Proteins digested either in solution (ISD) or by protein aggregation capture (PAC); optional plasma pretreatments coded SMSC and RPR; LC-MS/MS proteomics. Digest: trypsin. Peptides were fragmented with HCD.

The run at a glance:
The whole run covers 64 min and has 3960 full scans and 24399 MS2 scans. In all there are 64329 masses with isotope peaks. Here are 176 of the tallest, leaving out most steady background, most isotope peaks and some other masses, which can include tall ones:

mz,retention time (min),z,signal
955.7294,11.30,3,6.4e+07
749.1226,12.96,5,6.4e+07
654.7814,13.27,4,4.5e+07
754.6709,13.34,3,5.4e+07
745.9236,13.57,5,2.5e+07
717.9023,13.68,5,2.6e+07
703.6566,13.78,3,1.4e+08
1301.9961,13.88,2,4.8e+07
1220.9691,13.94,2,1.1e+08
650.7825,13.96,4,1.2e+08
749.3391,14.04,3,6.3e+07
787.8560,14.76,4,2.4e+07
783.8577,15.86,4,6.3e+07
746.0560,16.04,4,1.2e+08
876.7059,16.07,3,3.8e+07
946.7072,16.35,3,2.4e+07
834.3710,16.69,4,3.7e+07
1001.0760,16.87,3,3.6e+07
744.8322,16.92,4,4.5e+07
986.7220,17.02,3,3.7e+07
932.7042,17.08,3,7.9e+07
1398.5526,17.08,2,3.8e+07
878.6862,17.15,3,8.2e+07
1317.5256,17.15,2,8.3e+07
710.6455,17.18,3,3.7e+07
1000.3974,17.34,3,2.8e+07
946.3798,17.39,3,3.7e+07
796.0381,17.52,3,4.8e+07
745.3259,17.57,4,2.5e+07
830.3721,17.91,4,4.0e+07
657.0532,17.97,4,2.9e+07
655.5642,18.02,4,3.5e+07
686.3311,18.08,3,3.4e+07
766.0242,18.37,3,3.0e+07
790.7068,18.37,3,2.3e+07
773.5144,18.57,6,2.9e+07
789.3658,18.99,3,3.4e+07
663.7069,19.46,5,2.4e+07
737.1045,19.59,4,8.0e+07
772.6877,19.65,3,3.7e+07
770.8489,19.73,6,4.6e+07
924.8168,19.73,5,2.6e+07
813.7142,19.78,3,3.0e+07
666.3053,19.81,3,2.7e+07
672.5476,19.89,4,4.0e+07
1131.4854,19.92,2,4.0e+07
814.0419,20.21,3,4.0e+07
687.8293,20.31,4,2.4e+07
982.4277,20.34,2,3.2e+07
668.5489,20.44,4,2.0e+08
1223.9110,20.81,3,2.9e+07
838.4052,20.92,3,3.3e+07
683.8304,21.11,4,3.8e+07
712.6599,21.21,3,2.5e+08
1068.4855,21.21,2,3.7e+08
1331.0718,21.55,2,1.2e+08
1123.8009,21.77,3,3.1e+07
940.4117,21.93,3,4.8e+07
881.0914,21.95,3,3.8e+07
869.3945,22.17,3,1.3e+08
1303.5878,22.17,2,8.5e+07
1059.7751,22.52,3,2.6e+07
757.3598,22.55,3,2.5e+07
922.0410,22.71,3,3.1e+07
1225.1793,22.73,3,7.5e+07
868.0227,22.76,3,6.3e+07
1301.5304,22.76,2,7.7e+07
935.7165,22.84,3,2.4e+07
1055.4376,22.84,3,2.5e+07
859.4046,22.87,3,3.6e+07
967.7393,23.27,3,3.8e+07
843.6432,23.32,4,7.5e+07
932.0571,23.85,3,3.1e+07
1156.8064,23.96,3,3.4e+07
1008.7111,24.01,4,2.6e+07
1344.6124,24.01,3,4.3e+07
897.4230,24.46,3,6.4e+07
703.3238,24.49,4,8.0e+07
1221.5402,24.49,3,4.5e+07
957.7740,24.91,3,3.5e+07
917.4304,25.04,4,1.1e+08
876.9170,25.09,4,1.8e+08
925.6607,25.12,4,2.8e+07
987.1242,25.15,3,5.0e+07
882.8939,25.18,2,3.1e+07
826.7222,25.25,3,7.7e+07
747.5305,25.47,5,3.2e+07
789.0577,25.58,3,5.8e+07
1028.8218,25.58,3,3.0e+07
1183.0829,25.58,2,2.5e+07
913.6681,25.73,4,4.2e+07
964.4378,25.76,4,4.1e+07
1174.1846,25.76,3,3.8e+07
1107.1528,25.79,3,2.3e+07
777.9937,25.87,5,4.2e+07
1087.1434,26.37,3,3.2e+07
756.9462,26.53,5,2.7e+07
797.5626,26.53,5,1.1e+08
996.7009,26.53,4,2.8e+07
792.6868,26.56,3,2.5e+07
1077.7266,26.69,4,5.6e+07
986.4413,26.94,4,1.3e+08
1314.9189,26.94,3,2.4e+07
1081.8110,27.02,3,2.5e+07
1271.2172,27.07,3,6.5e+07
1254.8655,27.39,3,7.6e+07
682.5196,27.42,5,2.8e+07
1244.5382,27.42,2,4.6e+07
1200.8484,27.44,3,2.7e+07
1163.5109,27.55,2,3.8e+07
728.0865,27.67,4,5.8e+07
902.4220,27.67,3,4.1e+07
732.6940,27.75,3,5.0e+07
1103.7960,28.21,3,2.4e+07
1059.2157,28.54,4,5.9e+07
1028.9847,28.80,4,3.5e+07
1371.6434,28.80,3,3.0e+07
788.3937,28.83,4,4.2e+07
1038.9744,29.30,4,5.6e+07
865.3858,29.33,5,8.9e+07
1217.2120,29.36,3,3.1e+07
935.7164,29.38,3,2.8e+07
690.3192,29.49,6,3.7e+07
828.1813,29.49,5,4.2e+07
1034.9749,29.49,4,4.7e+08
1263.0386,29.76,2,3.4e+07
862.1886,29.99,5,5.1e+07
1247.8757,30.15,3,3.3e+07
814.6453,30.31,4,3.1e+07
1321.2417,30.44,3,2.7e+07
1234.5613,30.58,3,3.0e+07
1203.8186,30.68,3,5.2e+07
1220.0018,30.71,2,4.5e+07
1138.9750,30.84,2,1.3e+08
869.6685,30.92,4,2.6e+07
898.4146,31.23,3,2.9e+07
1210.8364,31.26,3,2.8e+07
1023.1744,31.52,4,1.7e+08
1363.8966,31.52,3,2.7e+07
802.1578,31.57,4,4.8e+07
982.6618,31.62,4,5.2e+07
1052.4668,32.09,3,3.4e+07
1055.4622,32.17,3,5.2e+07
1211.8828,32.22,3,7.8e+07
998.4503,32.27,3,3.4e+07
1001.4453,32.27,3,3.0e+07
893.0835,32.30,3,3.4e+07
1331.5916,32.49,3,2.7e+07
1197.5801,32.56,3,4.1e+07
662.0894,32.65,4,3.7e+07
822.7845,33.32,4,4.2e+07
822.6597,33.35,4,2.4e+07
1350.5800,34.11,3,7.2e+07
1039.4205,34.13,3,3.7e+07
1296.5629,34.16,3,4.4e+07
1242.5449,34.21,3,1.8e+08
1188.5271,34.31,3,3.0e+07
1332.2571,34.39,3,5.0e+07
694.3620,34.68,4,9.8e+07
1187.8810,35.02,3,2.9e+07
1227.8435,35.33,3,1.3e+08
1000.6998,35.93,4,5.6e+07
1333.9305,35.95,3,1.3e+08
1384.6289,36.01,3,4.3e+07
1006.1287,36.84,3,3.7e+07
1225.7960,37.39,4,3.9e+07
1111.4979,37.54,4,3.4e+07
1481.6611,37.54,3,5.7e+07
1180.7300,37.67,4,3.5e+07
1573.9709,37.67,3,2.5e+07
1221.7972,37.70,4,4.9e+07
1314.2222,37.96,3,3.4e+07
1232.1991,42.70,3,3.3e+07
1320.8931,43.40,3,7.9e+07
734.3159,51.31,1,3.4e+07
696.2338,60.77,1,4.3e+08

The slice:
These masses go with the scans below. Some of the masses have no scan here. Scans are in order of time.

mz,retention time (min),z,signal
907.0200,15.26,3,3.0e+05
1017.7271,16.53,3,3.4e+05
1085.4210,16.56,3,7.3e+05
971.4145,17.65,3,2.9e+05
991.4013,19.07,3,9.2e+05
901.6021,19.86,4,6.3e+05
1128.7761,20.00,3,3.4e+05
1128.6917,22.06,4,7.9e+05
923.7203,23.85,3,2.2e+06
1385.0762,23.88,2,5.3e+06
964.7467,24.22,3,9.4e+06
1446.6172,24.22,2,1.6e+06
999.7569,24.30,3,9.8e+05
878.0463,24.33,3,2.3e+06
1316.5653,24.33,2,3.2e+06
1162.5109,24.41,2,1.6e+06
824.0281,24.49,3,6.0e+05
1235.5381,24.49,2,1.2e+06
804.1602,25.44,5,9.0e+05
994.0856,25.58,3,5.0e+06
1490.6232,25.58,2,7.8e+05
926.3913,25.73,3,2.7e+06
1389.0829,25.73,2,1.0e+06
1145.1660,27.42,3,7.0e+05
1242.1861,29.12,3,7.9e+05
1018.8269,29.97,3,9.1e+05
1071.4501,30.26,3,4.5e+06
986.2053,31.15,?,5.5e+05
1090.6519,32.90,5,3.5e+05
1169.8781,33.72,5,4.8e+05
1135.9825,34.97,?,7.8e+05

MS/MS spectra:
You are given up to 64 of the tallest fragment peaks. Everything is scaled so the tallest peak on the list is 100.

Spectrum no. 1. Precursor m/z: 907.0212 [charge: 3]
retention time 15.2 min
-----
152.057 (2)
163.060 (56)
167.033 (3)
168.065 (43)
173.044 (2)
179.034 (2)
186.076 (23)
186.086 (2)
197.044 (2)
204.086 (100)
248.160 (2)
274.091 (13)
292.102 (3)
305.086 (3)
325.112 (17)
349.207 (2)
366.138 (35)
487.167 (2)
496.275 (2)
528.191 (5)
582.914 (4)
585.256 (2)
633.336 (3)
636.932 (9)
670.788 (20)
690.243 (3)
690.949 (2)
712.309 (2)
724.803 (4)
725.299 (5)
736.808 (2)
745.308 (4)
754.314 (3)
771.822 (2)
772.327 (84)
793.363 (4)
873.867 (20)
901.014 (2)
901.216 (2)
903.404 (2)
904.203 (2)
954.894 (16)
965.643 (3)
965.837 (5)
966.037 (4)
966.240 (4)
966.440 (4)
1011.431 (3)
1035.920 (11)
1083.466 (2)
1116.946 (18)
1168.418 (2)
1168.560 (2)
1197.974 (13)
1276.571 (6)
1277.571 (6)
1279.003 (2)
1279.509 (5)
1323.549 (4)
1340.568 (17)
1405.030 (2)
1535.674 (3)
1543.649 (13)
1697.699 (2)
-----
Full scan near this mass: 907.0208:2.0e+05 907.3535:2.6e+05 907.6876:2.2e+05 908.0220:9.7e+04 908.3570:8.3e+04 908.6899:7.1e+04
Assignment: NGSAAM(ox)C(cam)HFTTK plus an N-glycan near 1378 Da; its composition is open - 90%
Marked peaks: 168.065 is HexNAc-2H2O oxonium; 186.076 is HexNAc-H2O oxonium; 204.086 is HexNAc oxonium; 248.160 is y_2; 349.207 is y_3; 366.138 is HexHexNAc oxonium; 496.275 is y_4; 528.191 is Hex2HexNAc oxonium; 582.914 is Y2³⁺; 585.256 is y_10²⁺; 633.336 is y_5; 636.932 is Y3³⁺; 670.788 is Y0²⁺; 690.949 is Y4³⁺; 772.327 is Y1²⁺; 793.363 is y_6; 873.867 is Y2²⁺; 954.894 is Y3²⁺; 1011.431 is y_8; 1035.920 is Y4²⁺; 1116.946 is Y5²⁺; 1340.568 is Y0; 1543.649 is Y1

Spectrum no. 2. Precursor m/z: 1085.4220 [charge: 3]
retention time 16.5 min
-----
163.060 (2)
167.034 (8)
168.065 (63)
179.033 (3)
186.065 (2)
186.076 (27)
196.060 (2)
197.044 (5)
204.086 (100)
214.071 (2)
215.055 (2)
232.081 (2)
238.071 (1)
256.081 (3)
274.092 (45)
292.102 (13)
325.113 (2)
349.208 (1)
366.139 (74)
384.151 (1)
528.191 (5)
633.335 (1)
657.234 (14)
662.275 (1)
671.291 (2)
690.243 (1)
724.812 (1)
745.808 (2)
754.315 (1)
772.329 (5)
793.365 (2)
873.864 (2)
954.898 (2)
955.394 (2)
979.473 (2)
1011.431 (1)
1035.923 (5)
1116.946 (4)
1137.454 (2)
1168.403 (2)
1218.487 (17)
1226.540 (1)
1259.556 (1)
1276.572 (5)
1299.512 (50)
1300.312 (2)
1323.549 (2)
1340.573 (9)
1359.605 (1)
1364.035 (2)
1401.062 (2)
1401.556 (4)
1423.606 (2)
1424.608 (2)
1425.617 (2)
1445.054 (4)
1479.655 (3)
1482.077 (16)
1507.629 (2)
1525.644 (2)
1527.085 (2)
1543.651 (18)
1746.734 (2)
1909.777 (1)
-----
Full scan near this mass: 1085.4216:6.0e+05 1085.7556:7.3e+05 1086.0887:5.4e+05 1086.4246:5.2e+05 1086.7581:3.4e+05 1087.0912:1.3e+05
Assignment: N(HexNAc4Hex5NeuAc1)GSAAM(ox)C(cam)HFTTK - 90%
Marked peaks: 168.065 is HexNAc-2H2O oxonium; 186.076 is HexNAc-H2O oxonium; 204.086 is HexNAc oxonium; 274.092 is NeuAc-H2O oxonium; 292.102 is NeuAc oxonium; 349.208 is y_3; 366.139 is HexHexNAc oxonium; 384.151 is b_5-NH3; 528.191 is Hex2HexNAc oxonium; 633.335 is y_5; 657.234 is HexHexNAcNeuAc oxonium; 772.329 is Y1²⁺; 793.365 is y_6; 873.864 is Y2²⁺; 954.898 is Y3²⁺; 955.394 is Y3²⁺ 13C; 1011.431 is y_8; 1035.923 is Y4²⁺; 1116.946 is Y5²⁺; 1340.573 is Y0; 1543.651 is Y1; 1746.734 is Y2

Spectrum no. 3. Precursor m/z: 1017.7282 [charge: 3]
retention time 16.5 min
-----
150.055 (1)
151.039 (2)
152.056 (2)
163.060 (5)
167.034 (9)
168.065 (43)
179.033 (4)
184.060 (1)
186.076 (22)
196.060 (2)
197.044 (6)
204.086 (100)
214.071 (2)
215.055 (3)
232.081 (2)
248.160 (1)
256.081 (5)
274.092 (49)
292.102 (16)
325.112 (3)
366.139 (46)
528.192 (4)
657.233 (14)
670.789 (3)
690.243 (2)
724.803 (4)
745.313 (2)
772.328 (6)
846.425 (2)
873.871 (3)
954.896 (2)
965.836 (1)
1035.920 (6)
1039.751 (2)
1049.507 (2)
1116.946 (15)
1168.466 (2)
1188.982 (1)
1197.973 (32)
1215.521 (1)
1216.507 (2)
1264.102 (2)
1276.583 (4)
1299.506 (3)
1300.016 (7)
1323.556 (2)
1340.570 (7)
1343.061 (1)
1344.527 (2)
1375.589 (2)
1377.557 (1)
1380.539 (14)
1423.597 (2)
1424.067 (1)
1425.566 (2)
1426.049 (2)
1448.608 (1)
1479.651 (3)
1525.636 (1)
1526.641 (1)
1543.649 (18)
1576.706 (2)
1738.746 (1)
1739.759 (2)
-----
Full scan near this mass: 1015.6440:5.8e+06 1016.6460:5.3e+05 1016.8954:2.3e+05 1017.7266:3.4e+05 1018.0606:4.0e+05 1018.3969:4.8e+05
Assignment: no reliable match

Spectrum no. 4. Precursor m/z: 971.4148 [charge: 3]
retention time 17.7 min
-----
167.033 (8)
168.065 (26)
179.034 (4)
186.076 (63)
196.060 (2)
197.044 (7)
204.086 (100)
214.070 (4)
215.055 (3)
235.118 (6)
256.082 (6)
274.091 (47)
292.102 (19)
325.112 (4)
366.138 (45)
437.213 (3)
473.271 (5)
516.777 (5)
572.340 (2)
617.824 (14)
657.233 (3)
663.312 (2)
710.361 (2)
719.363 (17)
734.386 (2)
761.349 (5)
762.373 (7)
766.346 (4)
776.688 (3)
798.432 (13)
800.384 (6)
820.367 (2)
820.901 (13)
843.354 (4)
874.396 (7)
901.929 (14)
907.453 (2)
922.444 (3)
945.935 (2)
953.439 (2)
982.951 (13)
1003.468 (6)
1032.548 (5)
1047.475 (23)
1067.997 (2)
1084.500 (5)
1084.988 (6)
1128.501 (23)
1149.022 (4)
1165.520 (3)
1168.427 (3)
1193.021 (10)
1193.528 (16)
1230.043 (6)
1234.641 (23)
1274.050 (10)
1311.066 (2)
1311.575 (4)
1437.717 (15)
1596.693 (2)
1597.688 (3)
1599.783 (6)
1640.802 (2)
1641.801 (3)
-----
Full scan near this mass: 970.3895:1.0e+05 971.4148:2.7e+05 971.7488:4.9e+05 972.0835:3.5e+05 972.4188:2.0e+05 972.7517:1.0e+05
Assignment: TTPHPEVPQTK with O-linked sugar of composition HexNAc3Hex3NeuAc2 (+1677.587 Da) (unlocalised) - 90%
Marked peaks: 168.065 is HexNAc-2H2O oxonium; 186.076 is HexNAc-H2O oxonium; 204.086 is HexNAc oxonium; 235.118 is int PH; 274.091 is NeuAc-H2O oxonium; 292.102 is NeuAc oxonium; 366.138 is HexHexNAc oxonium; 437.213 is b_4; 473.271 is y_4; 516.777 is y_9²⁺; 572.340 is y_5; 617.824 is Y0²⁺; 657.233 is HexHexNAcNeuAc oxonium; 663.312 is b_6; 719.363 is Y1²⁺; 734.386 is a_7; 762.373 is b_7; 798.432 is y_7; 1032.548 is y_9; 1234.641 is Y0; 1437.717 is Y1

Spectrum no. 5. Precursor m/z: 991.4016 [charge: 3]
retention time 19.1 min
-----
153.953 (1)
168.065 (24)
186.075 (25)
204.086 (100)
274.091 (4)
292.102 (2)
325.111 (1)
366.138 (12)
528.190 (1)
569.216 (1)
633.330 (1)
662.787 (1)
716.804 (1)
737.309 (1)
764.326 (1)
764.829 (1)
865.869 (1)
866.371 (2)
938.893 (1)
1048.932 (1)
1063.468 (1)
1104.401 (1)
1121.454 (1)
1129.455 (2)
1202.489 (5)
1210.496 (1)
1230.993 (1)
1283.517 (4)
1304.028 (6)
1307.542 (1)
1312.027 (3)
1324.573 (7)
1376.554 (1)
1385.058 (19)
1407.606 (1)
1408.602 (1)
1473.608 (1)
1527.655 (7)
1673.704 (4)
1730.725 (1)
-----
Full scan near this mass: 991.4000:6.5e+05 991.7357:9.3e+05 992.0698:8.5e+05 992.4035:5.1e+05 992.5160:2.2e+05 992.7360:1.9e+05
Assignment: no confident match

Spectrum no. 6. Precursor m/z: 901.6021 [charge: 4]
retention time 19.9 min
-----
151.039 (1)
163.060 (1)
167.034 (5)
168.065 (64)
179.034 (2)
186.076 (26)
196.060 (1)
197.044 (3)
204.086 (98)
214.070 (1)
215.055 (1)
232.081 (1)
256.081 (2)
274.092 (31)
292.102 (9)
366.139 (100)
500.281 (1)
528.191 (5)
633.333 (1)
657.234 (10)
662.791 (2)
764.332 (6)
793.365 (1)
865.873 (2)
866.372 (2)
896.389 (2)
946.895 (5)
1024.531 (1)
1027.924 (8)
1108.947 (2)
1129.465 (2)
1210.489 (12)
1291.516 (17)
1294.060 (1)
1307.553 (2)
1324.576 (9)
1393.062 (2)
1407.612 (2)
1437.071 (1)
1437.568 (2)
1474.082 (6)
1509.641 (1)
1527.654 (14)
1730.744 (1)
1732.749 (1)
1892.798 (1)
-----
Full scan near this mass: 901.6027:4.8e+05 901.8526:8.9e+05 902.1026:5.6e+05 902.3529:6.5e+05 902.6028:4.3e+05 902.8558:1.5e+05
Assignment: unidentified

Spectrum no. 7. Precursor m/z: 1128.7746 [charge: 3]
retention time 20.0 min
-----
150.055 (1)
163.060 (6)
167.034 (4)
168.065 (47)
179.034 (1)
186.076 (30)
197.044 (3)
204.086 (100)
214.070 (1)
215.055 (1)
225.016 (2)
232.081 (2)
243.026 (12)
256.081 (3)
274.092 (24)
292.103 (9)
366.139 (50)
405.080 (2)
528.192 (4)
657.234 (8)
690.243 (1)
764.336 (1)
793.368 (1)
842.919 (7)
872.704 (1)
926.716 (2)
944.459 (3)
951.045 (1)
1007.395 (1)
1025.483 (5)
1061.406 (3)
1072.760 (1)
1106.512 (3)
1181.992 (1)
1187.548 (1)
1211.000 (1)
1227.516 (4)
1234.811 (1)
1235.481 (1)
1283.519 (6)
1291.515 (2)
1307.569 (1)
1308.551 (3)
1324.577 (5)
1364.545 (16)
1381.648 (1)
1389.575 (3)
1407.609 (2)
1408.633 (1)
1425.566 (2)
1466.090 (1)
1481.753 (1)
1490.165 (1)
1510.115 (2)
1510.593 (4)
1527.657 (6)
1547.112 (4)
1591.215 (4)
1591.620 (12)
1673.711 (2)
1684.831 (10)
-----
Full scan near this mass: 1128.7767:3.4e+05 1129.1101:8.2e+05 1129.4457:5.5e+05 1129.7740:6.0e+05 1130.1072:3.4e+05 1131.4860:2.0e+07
Assignment: unassigned

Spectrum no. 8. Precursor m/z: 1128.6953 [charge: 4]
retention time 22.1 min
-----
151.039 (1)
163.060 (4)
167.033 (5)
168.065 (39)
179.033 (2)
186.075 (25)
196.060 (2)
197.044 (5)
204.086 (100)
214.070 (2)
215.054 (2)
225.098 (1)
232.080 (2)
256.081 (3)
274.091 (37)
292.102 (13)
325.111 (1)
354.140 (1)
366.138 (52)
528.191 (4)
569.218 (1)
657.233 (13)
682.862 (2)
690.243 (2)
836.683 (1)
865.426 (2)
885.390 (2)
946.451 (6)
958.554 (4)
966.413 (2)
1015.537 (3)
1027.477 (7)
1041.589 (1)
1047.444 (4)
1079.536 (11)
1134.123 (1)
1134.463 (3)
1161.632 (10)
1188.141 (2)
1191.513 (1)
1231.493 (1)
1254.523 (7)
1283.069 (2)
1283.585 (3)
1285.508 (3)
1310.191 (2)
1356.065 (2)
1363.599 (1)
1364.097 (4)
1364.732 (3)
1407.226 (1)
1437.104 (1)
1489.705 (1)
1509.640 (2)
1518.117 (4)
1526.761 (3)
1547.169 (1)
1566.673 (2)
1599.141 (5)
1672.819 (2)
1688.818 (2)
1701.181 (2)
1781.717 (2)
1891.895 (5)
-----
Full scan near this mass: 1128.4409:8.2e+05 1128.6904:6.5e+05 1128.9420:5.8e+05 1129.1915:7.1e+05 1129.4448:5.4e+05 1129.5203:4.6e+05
Assignment: unassigned

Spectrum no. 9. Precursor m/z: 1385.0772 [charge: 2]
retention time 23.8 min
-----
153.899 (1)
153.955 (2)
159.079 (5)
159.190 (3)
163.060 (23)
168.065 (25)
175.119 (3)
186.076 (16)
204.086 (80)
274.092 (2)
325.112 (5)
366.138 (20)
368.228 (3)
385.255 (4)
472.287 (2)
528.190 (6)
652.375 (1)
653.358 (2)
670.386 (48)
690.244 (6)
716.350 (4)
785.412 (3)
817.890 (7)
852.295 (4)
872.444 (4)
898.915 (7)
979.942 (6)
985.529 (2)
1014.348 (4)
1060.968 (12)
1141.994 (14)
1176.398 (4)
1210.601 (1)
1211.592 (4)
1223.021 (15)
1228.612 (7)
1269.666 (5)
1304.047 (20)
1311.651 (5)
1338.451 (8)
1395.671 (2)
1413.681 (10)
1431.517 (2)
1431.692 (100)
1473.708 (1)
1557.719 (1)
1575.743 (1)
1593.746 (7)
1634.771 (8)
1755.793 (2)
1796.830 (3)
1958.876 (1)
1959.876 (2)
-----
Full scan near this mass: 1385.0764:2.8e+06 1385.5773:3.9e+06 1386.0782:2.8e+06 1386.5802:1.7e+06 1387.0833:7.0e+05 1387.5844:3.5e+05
Assignment: EN(HexNAc2Hex7)ISDPTSPLR - 90%
Marked peaks: 168.065 is HexNAc-2H2O oxonium; 175.119 is y_1; 186.076 is HexNAc-H2O oxonium; 204.086 is HexNAc oxonium; 366.138 is HexHexNAc oxonium; 368.228 is y_3-NH3; 385.255 is y_3; 472.287 is y_4; 528.190 is Hex2HexNAc oxonium; 652.375 is y_6-H2O; 653.358 is y_6-NH3; 670.386 is y_6; 716.350 is Y1²⁺; 785.412 is y_7; 817.890 is Y2²⁺; 872.444 is y_8; 898.915 is Y3²⁺; 979.942 is Y4²⁺; 985.529 is y_9; 1060.968 is Y5²⁺; 1228.612 is Y0; 1431.692 is Y1; 1634.771 is Y2; 1796.830 is Y3; 1958.876 is Y4; 1959.876 is Y4 13C

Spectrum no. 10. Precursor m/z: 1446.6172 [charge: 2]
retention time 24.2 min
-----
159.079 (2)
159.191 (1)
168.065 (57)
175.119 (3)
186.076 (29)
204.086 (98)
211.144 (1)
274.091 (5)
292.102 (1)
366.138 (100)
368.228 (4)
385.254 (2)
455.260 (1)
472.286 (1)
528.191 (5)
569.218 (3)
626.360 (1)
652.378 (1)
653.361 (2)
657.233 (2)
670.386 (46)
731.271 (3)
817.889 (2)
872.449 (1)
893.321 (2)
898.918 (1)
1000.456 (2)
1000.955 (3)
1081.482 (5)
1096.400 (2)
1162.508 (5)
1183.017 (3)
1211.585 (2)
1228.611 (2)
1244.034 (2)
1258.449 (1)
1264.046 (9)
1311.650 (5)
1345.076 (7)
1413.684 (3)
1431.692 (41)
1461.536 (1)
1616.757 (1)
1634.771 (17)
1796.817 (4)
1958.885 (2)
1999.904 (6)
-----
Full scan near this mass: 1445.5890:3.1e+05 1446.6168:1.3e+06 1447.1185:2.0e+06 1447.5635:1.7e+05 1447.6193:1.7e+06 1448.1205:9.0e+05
Assignment: ENISDPTSPLR, glycosylated (about 1664 Da of glycan, composition uncertain) - 90%
Marked peaks: 168.065 is HexNAc-2H2O oxonium; 175.119 is y_1; 186.076 is HexNAc-H2O oxonium; 204.086 is HexNAc oxonium; 211.144 is int PL; 366.138 is HexHexNAc oxonium; 368.228 is y_3-NH3; 385.254 is y_3; 455.260 is y_4-NH3; 472.286 is y_4; 528.191 is Hex2HexNAc oxonium; 652.378 is y_6-H2O; 653.361 is y_6-NH3; 670.386 is y_6; 817.889 is Y2²⁺; 872.449 is y_8; 898.918 is Y3²⁺; 1228.611 is Y0; 1431.692 is Y1; 1634.771 is Y2; 1796.817 is Y3; 1958.885 is Y4

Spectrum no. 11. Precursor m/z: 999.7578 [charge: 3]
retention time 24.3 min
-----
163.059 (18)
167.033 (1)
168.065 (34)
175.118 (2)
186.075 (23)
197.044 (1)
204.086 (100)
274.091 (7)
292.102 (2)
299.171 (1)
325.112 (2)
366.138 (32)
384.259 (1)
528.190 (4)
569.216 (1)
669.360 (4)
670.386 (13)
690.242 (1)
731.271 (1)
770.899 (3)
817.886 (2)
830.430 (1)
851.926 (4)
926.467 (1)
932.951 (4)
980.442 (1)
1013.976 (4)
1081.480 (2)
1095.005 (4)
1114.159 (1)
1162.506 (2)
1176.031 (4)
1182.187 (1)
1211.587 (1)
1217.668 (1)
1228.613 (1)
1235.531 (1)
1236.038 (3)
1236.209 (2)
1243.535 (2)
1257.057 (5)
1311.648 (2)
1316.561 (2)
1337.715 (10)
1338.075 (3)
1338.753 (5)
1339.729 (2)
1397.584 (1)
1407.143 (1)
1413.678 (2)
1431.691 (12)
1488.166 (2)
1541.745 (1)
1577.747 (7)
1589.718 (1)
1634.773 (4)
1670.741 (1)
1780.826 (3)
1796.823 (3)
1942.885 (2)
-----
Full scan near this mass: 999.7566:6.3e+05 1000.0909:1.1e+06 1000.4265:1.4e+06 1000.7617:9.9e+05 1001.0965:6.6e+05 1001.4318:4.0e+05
Assignment: ENISDPTSPLR with an N-glycan of about 1769 Da, composition not settled - 90%
Marked peaks: 168.065 is HexNAc-2H2O oxonium; 175.118 is y_1; 186.075 is HexNAc-H2O oxonium; 204.086 is HexNAc oxonium; 366.138 is HexHexNAc oxonium; 528.190 is Hex2HexNAc oxonium; 670.386 is y_6; 817.886 is Y2²⁺; 1228.613 is Y0; 1431.691 is Y1; 1577.747 is Y1+Fuc; 1634.773 is Y2; 1780.826 is Y2+Fuc; 1796.823 is Y3

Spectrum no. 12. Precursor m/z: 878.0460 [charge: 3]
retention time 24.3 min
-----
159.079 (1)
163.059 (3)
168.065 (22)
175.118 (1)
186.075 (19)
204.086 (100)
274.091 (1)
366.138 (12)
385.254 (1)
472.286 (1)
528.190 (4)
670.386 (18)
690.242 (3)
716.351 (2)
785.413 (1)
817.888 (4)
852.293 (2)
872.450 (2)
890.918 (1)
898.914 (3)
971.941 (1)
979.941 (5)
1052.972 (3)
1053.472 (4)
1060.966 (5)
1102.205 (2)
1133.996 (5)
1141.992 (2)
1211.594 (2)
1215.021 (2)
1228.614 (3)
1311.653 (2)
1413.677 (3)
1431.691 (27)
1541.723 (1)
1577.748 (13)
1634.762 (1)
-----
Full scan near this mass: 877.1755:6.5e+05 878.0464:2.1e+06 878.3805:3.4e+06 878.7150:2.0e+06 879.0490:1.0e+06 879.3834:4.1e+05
Assignment: EN(HexNAc3Hex4Fuc1)ISDPTSPLR - 90%
Marked peaks: 168.065 is HexNAc-2H2O oxonium; 175.118 is y_1; 186.075 is HexNAc-H2O oxonium; 204.086 is HexNAc oxonium; 366.138 is HexHexNAc oxonium; 385.254 is y_3; 472.286 is y_4; 528.190 is Hex2HexNAc oxonium; 670.386 is y_6; 716.351 is Y1²⁺; 785.413 is y_7; 817.888 is Y2²⁺; 872.450 is y_8; 890.918 is Y2+Fuc²⁺; 898.914 is Y3²⁺; 979.941 is Y4²⁺; 1060.966 is Y5²⁺; 1228.614 is Y0; 1431.691 is Y1; 1577.748 is Y1+Fuc; 1634.762 is Y2

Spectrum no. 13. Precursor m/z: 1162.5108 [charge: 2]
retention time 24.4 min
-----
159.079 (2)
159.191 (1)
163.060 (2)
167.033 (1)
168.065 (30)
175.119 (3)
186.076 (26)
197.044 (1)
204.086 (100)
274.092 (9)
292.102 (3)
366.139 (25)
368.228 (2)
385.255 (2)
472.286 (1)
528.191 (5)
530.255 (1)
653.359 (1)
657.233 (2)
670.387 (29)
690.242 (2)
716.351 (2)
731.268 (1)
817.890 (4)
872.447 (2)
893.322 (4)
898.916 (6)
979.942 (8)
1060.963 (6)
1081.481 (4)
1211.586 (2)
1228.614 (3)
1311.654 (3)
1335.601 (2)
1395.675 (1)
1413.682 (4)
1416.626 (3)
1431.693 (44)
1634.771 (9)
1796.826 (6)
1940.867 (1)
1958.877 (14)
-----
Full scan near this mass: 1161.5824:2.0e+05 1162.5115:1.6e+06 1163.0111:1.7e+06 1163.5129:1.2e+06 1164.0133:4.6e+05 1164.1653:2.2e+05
Assignment: ENISDPTSPLR, glycosylated (about 1095 Da of glycan, composition uncertain) - 90%
Marked peaks: 168.065 is HexNAc-2H2O oxonium; 175.119 is y_1; 186.076 is HexNAc-H2O oxonium; 204.086 is HexNAc oxonium; 366.139 is HexHexNAc oxonium; 368.228 is y_3-NH3; 385.255 is y_3; 472.286 is y_4; 528.191 is Hex2HexNAc oxonium; 653.359 is y_6-NH3; 670.387 is y_6; 716.351 is Y1²⁺; 817.890 is Y2²⁺; 872.447 is y_8; 898.916 is Y3²⁺; 979.942 is Y4²⁺; 1060.963 is Y5²⁺; 1228.614 is Y0; 1431.693 is Y1; 1634.771 is Y2; 1796.826 is Y3; 1958.877 is Y4

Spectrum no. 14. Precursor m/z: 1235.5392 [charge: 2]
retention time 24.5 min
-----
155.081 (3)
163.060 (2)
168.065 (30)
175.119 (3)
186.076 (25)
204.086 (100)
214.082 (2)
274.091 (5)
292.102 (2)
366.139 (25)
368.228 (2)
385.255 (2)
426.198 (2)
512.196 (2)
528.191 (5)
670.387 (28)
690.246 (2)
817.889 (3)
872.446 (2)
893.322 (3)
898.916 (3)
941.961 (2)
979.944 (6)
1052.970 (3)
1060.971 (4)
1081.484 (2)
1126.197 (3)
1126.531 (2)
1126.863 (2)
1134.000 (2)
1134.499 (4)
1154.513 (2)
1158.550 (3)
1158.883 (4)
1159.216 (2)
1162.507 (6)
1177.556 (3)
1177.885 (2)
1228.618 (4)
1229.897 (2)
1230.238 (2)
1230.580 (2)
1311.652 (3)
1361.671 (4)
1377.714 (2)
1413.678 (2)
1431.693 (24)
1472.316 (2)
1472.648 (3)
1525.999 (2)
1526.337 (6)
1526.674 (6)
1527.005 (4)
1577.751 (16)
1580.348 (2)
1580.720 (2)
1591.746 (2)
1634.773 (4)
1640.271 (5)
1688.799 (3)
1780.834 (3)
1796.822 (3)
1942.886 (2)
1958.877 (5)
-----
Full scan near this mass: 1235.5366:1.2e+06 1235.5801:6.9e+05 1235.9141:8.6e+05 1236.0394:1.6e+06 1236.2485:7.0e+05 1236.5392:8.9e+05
Assignment: ENISDPTSPLR plus an N-glycan near 1241 Da; its composition is open - 90%
Marked peaks: 168.065 is HexNAc-2H2O oxonium; 175.119 is y_1; 186.076 is HexNAc-H2O oxonium; 204.086 is HexNAc oxonium; 366.139 is HexHexNAc oxonium; 368.228 is y_3-NH3; 385.255 is y_3; 426.198 is b_4-H2O; 512.196 is HexHexNAcFuc oxonium; 528.191 is Hex2HexNAc oxonium; 670.387 is y_6; 817.889 is Y2²⁺; 872.446 is y_8; 898.916 is Y3²⁺; 979.944 is Y4²⁺; 1060.971 is Y5²⁺; 1228.618 is Y0; 1431.693 is Y1; 1577.751 is Y1+Fuc; 1634.773 is Y2; 1780.834 is Y2+Fuc; 1796.822 is Y3; 1958.877 is Y4

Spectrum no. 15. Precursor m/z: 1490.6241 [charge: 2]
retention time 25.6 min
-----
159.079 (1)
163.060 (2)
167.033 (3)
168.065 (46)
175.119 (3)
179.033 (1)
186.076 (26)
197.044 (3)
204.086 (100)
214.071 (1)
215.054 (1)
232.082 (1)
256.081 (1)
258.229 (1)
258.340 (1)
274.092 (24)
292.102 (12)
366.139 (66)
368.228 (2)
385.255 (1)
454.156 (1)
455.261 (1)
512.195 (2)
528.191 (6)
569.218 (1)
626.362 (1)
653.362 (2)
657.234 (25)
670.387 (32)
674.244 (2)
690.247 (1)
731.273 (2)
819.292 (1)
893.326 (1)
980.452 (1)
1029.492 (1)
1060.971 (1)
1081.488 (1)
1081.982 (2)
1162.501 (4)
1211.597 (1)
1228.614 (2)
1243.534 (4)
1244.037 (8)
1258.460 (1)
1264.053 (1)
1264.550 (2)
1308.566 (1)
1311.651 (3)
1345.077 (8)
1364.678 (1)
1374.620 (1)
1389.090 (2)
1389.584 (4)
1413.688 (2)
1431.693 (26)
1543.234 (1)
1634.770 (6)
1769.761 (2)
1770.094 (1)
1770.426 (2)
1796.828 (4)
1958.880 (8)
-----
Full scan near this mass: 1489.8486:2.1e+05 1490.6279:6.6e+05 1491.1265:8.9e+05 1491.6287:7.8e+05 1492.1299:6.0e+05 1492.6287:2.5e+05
Assignment: ENISDPTSPLR plus an N-glycan near 1752 Da; its composition is open - 90%
Marked peaks: 168.065 is HexNAc-2H2O oxonium; 175.119 is y_1; 186.076 is HexNAc-H2O oxonium; 204.086 is HexNAc oxonium; 274.092 is NeuAc-H2O oxonium; 292.102 is NeuAc oxonium; 366.139 is HexHexNAc oxonium; 368.228 is y_3-NH3; 385.255 is y_3; 455.261 is y_4-NH3; 528.191 is Hex2HexNAc oxonium; 653.362 is y_6-NH3; 657.234 is HexHexNAcNeuAc oxonium; 670.387 is y_6; 1060.971 is Y5²⁺; 1228.614 is Y0; 1431.693 is Y1; 1634.770 is Y2; 1796.828 is Y3; 1958.880 is Y4

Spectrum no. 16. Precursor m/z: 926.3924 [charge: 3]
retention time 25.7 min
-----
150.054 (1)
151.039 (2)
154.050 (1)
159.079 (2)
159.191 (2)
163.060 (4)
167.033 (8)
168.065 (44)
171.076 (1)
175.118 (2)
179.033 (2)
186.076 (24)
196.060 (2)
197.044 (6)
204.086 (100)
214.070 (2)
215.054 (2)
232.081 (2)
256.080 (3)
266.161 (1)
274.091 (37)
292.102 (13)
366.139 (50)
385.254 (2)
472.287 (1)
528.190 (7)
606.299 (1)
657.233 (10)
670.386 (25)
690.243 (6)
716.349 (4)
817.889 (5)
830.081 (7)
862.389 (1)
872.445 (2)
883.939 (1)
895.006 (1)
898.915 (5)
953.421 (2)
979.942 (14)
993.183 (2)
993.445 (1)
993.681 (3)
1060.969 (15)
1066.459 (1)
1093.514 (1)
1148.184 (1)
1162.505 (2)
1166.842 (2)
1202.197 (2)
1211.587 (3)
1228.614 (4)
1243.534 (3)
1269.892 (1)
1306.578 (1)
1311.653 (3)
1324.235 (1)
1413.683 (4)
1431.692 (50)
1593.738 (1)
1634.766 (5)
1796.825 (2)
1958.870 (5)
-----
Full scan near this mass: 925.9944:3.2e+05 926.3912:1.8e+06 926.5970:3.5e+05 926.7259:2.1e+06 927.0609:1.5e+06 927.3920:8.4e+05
Assignment: EN(HexNAc3Hex4NeuAc1)ISDPTSPLR - 90%
Marked peaks: 168.065 is HexNAc-2H2O oxonium; 175.118 is y_1; 186.076 is HexNAc-H2O oxonium; 204.086 is HexNAc oxonium; 274.091 is NeuAc-H2O oxonium; 292.102 is NeuAc oxonium; 366.139 is HexHexNAc oxonium; 385.254 is y_3; 472.287 is y_4; 528.190 is Hex2HexNAc oxonium; 657.233 is HexHexNAcNeuAc oxonium; 670.386 is y_6; 716.349 is Y1²⁺; 817.889 is Y2²⁺; 872.445 is y_8; 898.915 is Y3²⁺; 979.942 is Y4²⁺; 1060.969 is Y5²⁺; 1228.614 is Y0; 1431.692 is Y1; 1634.766 is Y2; 1796.825 is Y3; 1958.870 is Y4

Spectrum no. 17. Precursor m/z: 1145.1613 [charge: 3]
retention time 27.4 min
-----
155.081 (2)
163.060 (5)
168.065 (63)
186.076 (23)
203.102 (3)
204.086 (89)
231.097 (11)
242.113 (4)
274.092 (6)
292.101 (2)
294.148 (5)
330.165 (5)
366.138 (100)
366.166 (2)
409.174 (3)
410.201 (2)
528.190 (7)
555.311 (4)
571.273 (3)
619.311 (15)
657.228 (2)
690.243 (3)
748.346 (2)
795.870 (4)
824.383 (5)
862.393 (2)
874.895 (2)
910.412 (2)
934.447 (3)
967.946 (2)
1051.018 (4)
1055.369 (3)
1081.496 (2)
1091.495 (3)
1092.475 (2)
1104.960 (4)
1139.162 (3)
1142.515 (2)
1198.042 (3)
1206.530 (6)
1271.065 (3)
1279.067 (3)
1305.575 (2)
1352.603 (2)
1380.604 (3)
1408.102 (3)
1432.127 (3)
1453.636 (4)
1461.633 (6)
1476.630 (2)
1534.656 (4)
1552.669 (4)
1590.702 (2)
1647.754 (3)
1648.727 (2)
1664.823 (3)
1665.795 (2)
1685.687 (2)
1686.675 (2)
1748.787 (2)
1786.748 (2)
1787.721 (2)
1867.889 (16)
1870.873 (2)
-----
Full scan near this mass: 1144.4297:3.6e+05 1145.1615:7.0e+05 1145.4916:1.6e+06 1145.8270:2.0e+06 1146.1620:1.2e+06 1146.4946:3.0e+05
Assignment: unknown

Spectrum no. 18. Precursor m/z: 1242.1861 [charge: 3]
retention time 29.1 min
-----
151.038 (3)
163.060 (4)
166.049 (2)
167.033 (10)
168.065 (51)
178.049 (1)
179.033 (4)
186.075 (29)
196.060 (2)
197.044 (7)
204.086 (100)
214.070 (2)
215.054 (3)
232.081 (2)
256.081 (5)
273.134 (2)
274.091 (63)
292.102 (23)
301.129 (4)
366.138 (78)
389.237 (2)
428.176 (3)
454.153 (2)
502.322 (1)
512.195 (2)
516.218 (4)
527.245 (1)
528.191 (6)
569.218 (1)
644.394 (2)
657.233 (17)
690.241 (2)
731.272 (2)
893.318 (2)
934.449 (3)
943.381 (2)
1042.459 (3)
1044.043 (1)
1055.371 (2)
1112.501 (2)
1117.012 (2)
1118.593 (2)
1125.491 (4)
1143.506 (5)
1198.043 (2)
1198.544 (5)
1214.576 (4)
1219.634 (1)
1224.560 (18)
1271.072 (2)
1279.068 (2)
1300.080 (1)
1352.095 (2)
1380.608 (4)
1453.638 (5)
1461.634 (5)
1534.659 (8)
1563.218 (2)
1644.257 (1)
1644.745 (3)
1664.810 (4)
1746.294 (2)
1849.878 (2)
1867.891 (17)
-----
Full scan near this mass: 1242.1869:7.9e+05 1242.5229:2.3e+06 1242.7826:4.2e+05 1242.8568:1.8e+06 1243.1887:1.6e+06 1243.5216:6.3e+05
Assignment: ETN(HexNAc4Hex5Fuc1NeuAc1)TTSQMQAALLEK - 90%
Marked peaks: 168.065 is HexNAc-2H2O oxonium; 186.075 is HexNAc-H2O oxonium; 204.086 is HexNAc oxonium; 274.091 is NeuAc-H2O oxonium; 292.102 is NeuAc oxonium; 366.138 is HexHexNAc oxonium; 389.237 is y_3; 428.176 is b_4-H2O; 502.322 is y_4; 512.195 is HexHexNAcFuc oxonium; 528.191 is Hex2HexNAc oxonium; 644.394 is y_6; 657.233 is HexHexNAcNeuAc oxonium; 934.449 is Y1²⁺; 1117.012 is Y3²⁺; 1118.593 is y_10; 1198.043 is Y4²⁺; 1198.544 is Y4²⁺ 13C; 1219.634 is y_11; 1279.068 is Y5²⁺; 1664.810 is Y0; 1867.891 is Y1

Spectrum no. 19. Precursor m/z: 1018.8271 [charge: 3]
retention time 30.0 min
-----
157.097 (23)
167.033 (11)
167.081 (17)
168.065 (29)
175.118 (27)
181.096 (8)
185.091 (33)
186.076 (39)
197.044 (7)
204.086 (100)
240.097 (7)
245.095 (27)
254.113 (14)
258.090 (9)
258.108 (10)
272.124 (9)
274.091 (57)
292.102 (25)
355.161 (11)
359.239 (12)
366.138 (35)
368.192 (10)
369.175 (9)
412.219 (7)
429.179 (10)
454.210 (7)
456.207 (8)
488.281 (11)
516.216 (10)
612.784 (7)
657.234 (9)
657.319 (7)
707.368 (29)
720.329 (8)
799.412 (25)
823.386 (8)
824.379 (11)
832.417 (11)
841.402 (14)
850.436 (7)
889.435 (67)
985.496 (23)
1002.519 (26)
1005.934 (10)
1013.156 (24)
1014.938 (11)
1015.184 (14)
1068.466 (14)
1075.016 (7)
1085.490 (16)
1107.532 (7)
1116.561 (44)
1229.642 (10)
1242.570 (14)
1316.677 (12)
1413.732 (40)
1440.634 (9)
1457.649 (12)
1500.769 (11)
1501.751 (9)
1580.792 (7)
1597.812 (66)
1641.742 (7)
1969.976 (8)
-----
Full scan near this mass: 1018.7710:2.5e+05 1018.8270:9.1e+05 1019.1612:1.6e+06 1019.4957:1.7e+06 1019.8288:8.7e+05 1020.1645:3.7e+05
Assignment: QEKPSSPSPM(ox)PSSTPSPSLNLGNTEEAIR - 99%
Marked peaks: 175.118 is y_1; 185.091 is b_3-NH3²⁺; 240.097 is b_2-H2O; 245.095 is int PM(ox); 254.113 is int PSS-H2O; 258.108 is b_2; 272.124 is int PSS; 359.239 is y_3; 368.192 is b_3-H2O; 369.175 is b_3-NH3; 412.219 is int PSLN; 429.179 is int PSPM(ox); 456.207 is int PSSPS; 488.281 is y_4; 657.319 is b_6; 707.368 is y_13²⁺; 720.329 is b_14-H2O²⁺; 799.412 is y_15²⁺; 823.386 is b_8-H2O; 824.379 is b_8-NH3; 832.417 is y_7; 841.402 is b_8; 889.435 is y_8; 985.496 is y_19²⁺; 1002.519 is y_9; 1013.156 is p-NH3³⁺; 1068.466 is b_10-NH3; 1075.016 is b_21-NH3²⁺; 1085.490 is b_10; 1107.532 is y_21²⁺; 1116.561 is y_10; 1229.642 is y_11; 1316.677 is y_12; 1413.732 is y_13; 1440.634 is b_14-NH3; 1457.649 is b_14; 1500.769 is y_14; 1580.792 is y_15-NH3; 1597.812 is y_15; 1641.742 is b_16; 1969.976 is y_19

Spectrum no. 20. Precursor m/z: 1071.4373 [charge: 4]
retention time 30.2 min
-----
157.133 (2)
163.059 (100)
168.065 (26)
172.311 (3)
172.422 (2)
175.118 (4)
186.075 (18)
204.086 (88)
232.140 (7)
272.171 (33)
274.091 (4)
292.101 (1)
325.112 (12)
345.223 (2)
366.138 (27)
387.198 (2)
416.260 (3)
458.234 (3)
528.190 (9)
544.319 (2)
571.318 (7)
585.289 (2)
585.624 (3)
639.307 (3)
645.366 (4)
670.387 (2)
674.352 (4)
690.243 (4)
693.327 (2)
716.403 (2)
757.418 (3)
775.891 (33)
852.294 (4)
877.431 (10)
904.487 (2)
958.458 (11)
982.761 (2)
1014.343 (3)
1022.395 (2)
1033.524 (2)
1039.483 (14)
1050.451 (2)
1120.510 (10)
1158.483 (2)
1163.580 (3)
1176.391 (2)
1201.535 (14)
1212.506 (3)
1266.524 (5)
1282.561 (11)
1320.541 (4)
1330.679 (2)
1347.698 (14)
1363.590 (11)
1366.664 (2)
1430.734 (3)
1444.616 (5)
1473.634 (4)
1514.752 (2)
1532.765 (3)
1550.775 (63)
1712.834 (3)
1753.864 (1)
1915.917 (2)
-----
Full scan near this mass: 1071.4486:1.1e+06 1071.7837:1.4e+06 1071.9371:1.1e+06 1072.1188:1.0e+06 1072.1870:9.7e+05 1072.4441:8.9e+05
Assignment: ALGFEN(HexNAc6Hex7NeuAc2)ATQALGR - 90%
Marked peaks: 157.133 is a_2; 168.065 is HexNAc-2H2O oxonium; 175.118 is y_1; 186.075 is HexNAc-H2O oxonium; 204.086 is HexNAc oxonium; 232.140 is y_2; 274.091 is NeuAc-H2O oxonium; 292.101 is NeuAc oxonium; 345.223 is y_3; 366.138 is HexHexNAc oxonium; 416.260 is y_4; 528.190 is Hex2HexNAc oxonium; 544.319 is y_5; 585.289 is Y2³⁺; 585.624 is Y2³⁺ 13C; 639.307 is Y3³⁺; 645.366 is y_6; 674.352 is Y0²⁺; 693.327 is Y4³⁺; 716.403 is y_7; 775.891 is Y1²⁺; 877.431 is Y2²⁺; 958.458 is Y3²⁺; 1039.483 is Y4²⁺; 1120.510 is Y5²⁺; 1163.580 is y_11; 1347.698 is Y0; 1550.775 is Y1; 1753.864 is Y2; 1915.917 is Y3

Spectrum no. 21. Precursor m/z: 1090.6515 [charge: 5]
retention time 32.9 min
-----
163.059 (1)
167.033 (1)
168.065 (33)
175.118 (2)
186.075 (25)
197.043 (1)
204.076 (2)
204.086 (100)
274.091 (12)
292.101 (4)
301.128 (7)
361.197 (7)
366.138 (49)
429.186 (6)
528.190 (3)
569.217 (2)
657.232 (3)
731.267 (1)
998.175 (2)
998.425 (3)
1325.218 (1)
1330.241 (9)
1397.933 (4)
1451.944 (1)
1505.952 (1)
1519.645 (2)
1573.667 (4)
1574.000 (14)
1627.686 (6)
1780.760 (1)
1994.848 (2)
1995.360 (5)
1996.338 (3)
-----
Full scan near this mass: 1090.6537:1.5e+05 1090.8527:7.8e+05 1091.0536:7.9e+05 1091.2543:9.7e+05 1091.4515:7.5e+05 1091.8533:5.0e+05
Assignment: unassigned

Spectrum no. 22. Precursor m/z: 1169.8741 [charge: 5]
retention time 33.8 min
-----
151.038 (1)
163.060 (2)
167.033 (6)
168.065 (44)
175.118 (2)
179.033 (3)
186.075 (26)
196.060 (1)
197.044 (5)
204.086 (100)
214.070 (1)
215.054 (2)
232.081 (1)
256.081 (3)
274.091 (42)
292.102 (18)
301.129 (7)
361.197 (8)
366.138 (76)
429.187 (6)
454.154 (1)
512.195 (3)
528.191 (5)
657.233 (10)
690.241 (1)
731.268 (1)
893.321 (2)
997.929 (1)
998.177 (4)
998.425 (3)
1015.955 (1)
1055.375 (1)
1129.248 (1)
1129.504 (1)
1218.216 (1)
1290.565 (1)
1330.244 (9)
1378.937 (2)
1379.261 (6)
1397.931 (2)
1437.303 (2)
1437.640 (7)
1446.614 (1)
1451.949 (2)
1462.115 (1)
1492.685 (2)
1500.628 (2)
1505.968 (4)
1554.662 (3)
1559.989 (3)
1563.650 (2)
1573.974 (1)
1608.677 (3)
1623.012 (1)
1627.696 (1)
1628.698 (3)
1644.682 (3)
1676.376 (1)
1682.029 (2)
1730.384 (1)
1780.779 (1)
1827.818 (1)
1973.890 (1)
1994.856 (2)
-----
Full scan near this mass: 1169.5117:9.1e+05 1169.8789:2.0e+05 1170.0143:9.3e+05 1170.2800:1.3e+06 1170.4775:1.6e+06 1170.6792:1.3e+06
Assignment: none found

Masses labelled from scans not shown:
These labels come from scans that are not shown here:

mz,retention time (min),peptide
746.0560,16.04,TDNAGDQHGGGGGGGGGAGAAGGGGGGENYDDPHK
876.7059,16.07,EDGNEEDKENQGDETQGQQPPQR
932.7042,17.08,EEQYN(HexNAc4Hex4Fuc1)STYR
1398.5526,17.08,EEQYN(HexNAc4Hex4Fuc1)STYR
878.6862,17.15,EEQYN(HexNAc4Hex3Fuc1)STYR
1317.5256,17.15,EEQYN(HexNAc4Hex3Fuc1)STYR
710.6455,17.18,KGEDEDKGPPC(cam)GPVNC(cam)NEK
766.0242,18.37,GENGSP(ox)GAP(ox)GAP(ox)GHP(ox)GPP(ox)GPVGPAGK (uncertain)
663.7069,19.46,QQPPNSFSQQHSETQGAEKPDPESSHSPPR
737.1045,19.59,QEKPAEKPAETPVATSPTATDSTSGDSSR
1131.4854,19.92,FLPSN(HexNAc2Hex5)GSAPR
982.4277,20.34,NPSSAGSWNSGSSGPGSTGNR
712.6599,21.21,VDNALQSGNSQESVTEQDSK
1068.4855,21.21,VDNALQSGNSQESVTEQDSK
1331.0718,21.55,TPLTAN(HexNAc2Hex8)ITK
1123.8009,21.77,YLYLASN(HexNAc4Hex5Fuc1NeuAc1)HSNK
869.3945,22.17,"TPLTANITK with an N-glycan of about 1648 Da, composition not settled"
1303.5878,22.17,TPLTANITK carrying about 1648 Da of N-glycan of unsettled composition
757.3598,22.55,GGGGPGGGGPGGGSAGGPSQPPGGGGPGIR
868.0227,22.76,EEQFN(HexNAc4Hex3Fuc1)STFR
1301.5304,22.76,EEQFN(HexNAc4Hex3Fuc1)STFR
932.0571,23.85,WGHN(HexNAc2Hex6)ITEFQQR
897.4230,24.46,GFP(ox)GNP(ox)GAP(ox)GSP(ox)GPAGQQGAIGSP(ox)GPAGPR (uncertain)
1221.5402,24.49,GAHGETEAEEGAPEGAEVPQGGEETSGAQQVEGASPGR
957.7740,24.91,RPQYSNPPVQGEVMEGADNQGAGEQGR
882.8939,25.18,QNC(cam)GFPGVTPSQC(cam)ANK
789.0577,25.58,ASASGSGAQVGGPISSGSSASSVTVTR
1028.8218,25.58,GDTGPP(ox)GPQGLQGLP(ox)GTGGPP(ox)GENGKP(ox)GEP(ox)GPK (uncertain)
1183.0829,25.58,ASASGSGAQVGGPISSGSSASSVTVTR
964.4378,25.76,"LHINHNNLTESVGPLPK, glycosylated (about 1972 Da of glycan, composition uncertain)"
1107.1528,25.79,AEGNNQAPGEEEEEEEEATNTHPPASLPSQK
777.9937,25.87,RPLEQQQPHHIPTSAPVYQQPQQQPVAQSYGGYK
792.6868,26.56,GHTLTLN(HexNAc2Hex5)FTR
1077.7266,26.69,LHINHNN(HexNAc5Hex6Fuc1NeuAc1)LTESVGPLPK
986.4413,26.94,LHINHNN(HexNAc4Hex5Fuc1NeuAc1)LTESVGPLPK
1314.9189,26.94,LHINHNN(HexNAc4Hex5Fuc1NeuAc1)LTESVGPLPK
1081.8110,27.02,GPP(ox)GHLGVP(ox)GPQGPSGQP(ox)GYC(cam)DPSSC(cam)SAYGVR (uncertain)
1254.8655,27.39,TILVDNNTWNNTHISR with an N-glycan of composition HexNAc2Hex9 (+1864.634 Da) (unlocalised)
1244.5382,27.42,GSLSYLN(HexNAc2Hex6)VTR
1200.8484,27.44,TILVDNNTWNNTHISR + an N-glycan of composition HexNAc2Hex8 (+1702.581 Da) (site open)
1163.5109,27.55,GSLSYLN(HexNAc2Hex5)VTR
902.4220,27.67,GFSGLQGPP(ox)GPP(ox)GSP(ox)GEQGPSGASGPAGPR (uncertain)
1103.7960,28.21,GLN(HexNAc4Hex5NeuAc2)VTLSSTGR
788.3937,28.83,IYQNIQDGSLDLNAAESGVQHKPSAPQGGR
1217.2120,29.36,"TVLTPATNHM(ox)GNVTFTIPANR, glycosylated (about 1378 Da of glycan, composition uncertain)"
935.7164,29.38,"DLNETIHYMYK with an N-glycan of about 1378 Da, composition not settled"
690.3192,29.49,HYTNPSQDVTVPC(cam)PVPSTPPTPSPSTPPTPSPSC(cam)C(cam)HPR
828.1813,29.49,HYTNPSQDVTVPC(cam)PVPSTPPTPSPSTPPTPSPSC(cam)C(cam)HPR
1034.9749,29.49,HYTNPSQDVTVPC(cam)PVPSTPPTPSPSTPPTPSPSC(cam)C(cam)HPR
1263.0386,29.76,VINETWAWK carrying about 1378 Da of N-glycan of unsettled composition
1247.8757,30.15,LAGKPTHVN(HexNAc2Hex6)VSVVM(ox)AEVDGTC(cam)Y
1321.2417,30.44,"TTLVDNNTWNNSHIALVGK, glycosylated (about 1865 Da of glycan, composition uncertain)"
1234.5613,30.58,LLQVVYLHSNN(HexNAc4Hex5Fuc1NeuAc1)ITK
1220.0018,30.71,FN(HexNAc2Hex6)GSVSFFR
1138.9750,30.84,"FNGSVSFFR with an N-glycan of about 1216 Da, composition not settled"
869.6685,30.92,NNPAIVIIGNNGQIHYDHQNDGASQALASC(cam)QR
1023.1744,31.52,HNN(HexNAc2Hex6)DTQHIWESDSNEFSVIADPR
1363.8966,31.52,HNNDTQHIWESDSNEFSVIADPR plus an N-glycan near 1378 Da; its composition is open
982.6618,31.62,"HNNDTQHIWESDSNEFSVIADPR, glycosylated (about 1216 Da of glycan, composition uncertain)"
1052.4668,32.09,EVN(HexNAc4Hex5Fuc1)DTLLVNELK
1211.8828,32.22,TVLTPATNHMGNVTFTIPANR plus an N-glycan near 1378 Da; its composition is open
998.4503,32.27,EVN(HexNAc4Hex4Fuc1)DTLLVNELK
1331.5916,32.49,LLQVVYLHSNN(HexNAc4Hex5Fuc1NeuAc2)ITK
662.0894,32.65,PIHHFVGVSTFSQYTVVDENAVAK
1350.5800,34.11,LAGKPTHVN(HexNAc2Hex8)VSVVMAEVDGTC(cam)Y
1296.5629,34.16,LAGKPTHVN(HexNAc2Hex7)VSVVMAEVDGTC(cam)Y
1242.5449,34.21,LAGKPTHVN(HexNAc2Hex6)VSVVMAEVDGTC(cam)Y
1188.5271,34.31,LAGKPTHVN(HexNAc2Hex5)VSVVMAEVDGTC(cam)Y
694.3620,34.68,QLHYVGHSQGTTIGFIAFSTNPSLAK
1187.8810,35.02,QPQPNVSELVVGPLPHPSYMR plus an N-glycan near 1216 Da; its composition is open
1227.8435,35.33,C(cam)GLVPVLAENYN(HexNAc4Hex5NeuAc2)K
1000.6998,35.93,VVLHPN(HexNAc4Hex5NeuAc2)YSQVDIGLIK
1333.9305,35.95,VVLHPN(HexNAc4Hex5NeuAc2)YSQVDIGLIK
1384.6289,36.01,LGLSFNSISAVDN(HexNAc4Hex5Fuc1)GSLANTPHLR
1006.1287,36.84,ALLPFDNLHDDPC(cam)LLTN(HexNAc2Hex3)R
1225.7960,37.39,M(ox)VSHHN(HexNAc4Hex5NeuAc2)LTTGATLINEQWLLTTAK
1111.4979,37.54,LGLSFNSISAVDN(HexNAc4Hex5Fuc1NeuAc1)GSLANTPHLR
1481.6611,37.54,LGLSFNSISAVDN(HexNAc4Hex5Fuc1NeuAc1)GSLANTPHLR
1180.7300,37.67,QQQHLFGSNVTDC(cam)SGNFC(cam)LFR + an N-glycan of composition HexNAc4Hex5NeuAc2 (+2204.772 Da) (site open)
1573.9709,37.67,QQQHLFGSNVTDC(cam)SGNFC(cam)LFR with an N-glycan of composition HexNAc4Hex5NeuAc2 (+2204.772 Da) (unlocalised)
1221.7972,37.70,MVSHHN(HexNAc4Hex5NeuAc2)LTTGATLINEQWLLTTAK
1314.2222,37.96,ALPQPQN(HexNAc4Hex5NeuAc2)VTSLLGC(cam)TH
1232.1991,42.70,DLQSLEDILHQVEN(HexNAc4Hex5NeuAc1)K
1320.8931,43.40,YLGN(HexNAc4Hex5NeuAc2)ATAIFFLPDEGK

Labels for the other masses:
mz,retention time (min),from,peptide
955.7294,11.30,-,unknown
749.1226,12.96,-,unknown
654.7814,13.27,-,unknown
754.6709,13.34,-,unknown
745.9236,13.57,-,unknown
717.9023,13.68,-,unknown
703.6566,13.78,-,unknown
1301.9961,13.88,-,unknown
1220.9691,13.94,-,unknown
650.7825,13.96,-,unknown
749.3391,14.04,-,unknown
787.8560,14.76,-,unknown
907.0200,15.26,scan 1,NGSAAM(ox)C(cam)HFTTK carrying about 1378 Da of N-glycan of unsettled composition
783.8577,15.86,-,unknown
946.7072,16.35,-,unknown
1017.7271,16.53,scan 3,unknown
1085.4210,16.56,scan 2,N(HexNAc4Hex5NeuAc1)GSAAM(ox)C(cam)HFTTK
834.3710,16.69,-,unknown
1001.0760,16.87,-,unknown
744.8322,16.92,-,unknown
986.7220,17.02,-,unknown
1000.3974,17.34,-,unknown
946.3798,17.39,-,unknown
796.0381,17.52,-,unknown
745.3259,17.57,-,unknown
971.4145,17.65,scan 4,"TTPHPEVPQTK plus O-linked sugar of composition HexNAc3Hex3NeuAc2 (+1677.587 Da), site not determined"
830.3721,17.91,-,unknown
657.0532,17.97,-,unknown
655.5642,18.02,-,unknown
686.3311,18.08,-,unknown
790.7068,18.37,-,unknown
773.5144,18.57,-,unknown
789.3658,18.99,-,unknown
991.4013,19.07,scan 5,unknown
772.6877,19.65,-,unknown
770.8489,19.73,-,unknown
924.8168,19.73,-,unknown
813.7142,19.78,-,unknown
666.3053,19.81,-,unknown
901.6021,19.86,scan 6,unknown
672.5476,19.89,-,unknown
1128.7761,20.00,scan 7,unknown
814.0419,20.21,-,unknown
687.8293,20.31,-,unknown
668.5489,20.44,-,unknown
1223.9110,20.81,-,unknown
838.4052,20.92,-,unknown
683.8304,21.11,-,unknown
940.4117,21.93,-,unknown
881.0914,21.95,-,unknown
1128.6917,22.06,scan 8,unknown
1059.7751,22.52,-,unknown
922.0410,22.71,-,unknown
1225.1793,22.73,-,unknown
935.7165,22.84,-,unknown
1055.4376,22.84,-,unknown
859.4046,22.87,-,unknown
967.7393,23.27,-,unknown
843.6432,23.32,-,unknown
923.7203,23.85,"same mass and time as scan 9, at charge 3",EN(HexNAc2Hex7)ISDPTSPLR
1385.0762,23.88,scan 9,EN(HexNAc2Hex7)ISDPTSPLR
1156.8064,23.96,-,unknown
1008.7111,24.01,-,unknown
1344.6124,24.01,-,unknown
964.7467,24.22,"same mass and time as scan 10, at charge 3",ENISDPTSPLR carrying about 1664 Da of N-glycan of unsettled composition
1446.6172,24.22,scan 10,"ENISDPTSPLR, glycosylated (about 1664 Da of glycan, composition uncertain)"
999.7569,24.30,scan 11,"ENISDPTSPLR with an N-glycan of about 1769 Da, composition not settled"
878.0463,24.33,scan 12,EN(HexNAc3Hex4Fuc1)ISDPTSPLR
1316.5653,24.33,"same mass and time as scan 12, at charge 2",EN(HexNAc3Hex4Fuc1)ISDPTSPLR
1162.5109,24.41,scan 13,"ENISDPTSPLR with an N-glycan of about 1095 Da, composition not settled"
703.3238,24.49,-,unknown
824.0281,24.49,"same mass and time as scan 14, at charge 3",ENISDPTSPLR carrying about 1241 Da of N-glycan of unsettled composition
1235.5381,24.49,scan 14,ENISDPTSPLR carrying about 1241 Da of N-glycan of unsettled composition
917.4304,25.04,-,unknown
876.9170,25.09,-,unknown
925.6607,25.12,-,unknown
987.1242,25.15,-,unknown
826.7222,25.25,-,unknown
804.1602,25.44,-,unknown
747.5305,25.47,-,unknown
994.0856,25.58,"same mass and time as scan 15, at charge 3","ENISDPTSPLR with an N-glycan of about 1752 Da, composition not settled"
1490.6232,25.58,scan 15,"ENISDPTSPLR, glycosylated (about 1752 Da of glycan, composition uncertain)"
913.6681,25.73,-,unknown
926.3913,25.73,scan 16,EN(HexNAc3Hex4NeuAc1)ISDPTSPLR
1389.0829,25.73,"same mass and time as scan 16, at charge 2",EN(HexNAc3Hex4NeuAc1)ISDPTSPLR
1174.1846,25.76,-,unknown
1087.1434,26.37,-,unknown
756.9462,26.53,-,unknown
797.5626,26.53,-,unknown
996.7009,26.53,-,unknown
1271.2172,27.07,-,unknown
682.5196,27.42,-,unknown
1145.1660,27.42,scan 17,unknown
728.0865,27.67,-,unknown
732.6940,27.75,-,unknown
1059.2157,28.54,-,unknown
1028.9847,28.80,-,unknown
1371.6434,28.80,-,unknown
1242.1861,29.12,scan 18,ETN(HexNAc4Hex5Fuc1NeuAc1)TTSQMQAALLEK
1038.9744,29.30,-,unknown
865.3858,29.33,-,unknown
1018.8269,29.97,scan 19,QEKPSSPSPM(ox)PSSTPSPSLNLGNTEEAIR
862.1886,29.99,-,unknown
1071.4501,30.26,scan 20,ALGFEN(HexNAc6Hex7NeuAc2)ATQALGR
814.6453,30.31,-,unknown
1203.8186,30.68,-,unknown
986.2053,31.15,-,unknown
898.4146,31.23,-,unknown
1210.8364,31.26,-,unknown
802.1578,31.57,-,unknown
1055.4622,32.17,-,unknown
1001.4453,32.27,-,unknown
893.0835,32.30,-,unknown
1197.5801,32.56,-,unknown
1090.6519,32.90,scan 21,unknown
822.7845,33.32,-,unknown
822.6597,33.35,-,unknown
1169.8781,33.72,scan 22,unknown
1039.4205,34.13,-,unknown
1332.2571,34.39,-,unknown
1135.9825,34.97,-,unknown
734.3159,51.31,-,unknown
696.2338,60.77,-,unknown